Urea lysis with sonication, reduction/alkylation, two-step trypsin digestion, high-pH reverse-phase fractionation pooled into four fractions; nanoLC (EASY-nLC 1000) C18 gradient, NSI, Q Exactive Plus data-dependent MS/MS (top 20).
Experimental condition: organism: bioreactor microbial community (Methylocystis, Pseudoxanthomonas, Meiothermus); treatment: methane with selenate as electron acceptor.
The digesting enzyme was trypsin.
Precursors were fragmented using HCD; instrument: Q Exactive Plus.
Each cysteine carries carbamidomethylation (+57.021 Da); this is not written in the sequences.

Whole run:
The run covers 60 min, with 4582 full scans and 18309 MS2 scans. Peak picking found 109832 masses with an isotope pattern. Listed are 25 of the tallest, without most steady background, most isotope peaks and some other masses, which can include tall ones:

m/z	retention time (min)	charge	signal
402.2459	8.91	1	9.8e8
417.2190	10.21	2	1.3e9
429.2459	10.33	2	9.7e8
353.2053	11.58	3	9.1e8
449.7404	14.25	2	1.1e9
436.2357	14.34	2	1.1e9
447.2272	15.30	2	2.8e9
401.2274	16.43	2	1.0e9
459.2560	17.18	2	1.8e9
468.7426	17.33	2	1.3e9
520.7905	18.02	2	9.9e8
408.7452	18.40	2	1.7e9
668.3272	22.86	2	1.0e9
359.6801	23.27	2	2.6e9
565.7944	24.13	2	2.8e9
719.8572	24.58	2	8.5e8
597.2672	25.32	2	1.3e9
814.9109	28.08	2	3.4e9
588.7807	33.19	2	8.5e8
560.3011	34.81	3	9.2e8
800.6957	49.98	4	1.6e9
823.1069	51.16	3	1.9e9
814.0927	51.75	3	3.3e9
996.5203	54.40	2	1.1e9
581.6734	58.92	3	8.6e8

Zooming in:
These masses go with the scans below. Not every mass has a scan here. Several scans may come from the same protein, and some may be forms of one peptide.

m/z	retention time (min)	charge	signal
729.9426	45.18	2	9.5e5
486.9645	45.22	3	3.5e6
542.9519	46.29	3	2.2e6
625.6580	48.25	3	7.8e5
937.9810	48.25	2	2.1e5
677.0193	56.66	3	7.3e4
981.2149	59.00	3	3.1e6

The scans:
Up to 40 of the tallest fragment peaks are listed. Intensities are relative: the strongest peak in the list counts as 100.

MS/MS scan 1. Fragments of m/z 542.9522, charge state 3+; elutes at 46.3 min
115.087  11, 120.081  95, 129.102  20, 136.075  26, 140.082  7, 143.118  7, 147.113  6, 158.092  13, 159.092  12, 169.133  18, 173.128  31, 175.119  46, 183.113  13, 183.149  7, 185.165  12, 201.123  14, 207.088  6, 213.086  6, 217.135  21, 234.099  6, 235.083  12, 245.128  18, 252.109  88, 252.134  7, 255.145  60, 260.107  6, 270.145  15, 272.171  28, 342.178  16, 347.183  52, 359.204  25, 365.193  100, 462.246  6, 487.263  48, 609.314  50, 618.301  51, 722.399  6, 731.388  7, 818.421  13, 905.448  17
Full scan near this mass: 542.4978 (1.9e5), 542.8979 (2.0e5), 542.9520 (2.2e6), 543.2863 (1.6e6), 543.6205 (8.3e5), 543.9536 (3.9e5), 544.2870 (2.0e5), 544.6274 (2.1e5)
Identified fragments:
  120.081 imm. F
  158.092 y1-NH3
  173.128 internal LS-CO
  175.119 y1
  183.113 internal LS-H2O
  201.123 internal LS
  217.135 internal PF-CO
  234.099 b2-H2O
  235.083 b2-NH3
  245.128 internal PF
  252.109 b2
  255.145 y2-NH3
  260.107 internal MQ
  272.171 y2
  342.178 y3-NH3
  347.183 b3-H2O
  359.204 y3
  365.193 b3
  462.246 b4
  487.263 y4
  609.314 b5
  618.301 y5
  722.399 b6
  731.388 y6
  818.421 y7
  905.448 y8
Peptide: HNIPFLSSLMQSPR
Confidence in the match: confident, 99%
From: propionyl-CoA carboxylase (F7D13_03330, A0ABX6EE67, Methylocystis rosea)

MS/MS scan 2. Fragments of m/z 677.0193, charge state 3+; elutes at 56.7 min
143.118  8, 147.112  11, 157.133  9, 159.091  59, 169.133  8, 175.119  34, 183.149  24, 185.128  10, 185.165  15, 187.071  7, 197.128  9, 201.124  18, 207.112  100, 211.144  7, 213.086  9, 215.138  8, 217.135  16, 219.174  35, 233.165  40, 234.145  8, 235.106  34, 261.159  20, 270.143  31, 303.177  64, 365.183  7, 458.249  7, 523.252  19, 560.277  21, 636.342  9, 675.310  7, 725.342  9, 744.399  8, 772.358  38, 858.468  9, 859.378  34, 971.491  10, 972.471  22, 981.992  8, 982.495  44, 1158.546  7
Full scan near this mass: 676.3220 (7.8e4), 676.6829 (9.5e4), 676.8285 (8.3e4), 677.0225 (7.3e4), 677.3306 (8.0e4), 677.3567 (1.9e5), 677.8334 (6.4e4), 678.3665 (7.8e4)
Identified fragments:
  159.091 imm. W
  175.119 y1
  270.143 b3-H2O
  303.177 y2
  560.277 y5
  675.310 y6
  772.358 y7
  859.378 y8
  971.491 y19 2+
  972.471 y9
  1158.546 y10
Peptide: SSIVAAALASWLSPDAADQR
Confidence in the match: fairly confident, 90%
From: Ribbon-helix-helix protein, CopG family (EA656_04845, A0A4Q8LZ98, Pseudoxanthomonas winnipegensis)

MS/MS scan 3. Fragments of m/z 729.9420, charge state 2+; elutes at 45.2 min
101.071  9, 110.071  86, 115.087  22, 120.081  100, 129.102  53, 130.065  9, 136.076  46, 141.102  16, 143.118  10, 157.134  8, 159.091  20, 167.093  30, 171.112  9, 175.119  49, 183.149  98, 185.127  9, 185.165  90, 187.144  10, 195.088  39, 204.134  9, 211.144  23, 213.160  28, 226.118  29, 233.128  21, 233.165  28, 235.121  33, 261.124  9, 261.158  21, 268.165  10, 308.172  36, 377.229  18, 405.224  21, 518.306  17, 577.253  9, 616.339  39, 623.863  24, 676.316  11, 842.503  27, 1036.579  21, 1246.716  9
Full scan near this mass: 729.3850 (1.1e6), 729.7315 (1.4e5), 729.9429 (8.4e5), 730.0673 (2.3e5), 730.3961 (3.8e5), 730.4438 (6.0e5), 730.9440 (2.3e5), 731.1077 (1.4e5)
Identified fragments:
  110.071 imm. H
  175.119 y1
  185.165 a2
  213.160 b2
  268.165 internal PIG
  308.172 internal IGH
  405.224 internal PIGH
  518.306 internal PIGHL
  616.339 y6
  623.863 y12 2+
  842.503 y8
  1036.579 y10
  1246.716 y12
Peptide: VIPIGHLIGEAIAR
Confidence in the match: fairly confident, 90%
From: Ribose-phosphate pyrophosphokinase (prs, A0A3G8MB77, Methylocystis rosea)

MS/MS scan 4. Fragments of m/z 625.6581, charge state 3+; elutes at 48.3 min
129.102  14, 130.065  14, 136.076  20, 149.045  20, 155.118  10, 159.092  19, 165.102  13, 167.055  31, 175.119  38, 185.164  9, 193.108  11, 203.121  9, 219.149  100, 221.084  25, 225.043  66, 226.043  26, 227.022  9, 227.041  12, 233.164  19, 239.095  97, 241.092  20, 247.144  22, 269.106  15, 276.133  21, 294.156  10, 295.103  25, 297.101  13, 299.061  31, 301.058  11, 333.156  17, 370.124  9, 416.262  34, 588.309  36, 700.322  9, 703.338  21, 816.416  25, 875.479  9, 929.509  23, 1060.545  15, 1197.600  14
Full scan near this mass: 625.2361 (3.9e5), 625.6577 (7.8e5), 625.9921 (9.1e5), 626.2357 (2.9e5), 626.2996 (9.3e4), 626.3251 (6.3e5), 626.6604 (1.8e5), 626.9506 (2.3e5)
Identified fragments:
  175.119 y1
  219.149 a2
  247.144 b2
  294.156 internal GVH
  333.156 internal FQG
  416.262 y3
  588.309 y5
  703.338 y6
  816.416 y7
  929.509 y8
  1060.545 y9
  1197.600 y10
Peptide: FVFQGVHMILDGDLQR
Confidence in the match: confident, 99%
From: Cobalamin biosynthesis protein CobW (LMG27198_16880, A0A9W6GTE4, Methylocystis echinoides)

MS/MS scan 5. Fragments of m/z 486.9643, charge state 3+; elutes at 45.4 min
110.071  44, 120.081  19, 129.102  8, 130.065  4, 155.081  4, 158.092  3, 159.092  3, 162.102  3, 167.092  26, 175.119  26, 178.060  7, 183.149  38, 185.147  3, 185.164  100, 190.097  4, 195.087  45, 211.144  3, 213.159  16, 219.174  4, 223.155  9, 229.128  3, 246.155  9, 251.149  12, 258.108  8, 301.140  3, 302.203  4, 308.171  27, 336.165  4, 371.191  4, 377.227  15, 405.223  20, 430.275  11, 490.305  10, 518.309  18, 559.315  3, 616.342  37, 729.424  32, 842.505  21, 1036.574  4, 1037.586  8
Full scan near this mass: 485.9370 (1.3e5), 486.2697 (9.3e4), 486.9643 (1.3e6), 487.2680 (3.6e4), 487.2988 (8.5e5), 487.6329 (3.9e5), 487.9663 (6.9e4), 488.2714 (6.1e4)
Same neutral mass as scan 3, at another charge and at about the same time. The peaks in common include scan 3's b2, y1, y6, y8 and y10.
Identified fragments:
  110.071 imm. H
  158.092 y1-NH3
  167.092 internal GH-CO
  175.119 y1
  183.149 internal IP-CO
  185.164 a2
  195.087 internal GH
  211.144 internal IP
  213.159 b2
  223.155 internal HL-CO
  229.128 y2-NH3
  246.155 y2
  251.149 internal HL
  258.108 internal GEA
  308.171 internal IGH
  371.191 internal IGEA
  405.223 internal PIGH
  430.275 y4
  518.309 internal PIGHL
  559.315 y5
  616.342 y6
  729.424 y7
  842.505 y8
  1036.574 y10
Peptide: VIPIGHLIGEAIAR
Confidence in the match: confident, 99%
From: Ribose-phosphate pyrophosphokinase (prs, A0A3G8MB77, Methylocystis rosea)

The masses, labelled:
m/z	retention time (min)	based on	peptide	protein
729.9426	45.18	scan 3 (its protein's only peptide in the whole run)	VIPIGHLIGEAIAR	prs (rests on one peptide)
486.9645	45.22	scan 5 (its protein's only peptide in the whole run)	VIPIGHLIGEAIAR	prs (rests on one peptide)
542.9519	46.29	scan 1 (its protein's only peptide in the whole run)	HNIPFLSSLMQSPR	propionyl-CoA carboxylase (A0ABX6EE67) (rests on one peptide)
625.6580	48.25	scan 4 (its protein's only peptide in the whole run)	FVFQGVHMILDGDLQR	Cobalamin biosynthesis protein CobW (A0A9W6GTE4) (rests on one peptide)
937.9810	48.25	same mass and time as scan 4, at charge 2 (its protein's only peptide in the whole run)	FVFQGVHMILDGDLQR	Cobalamin biosynthesis protein CobW (A0A9W6GTE4) (rests on one peptide)
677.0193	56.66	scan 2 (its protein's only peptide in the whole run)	SSIVAAALASWLSPDAADQR	Ribbon-helix-helix protein, CopG family (A0A4Q8LZ98) (rests on one peptide)
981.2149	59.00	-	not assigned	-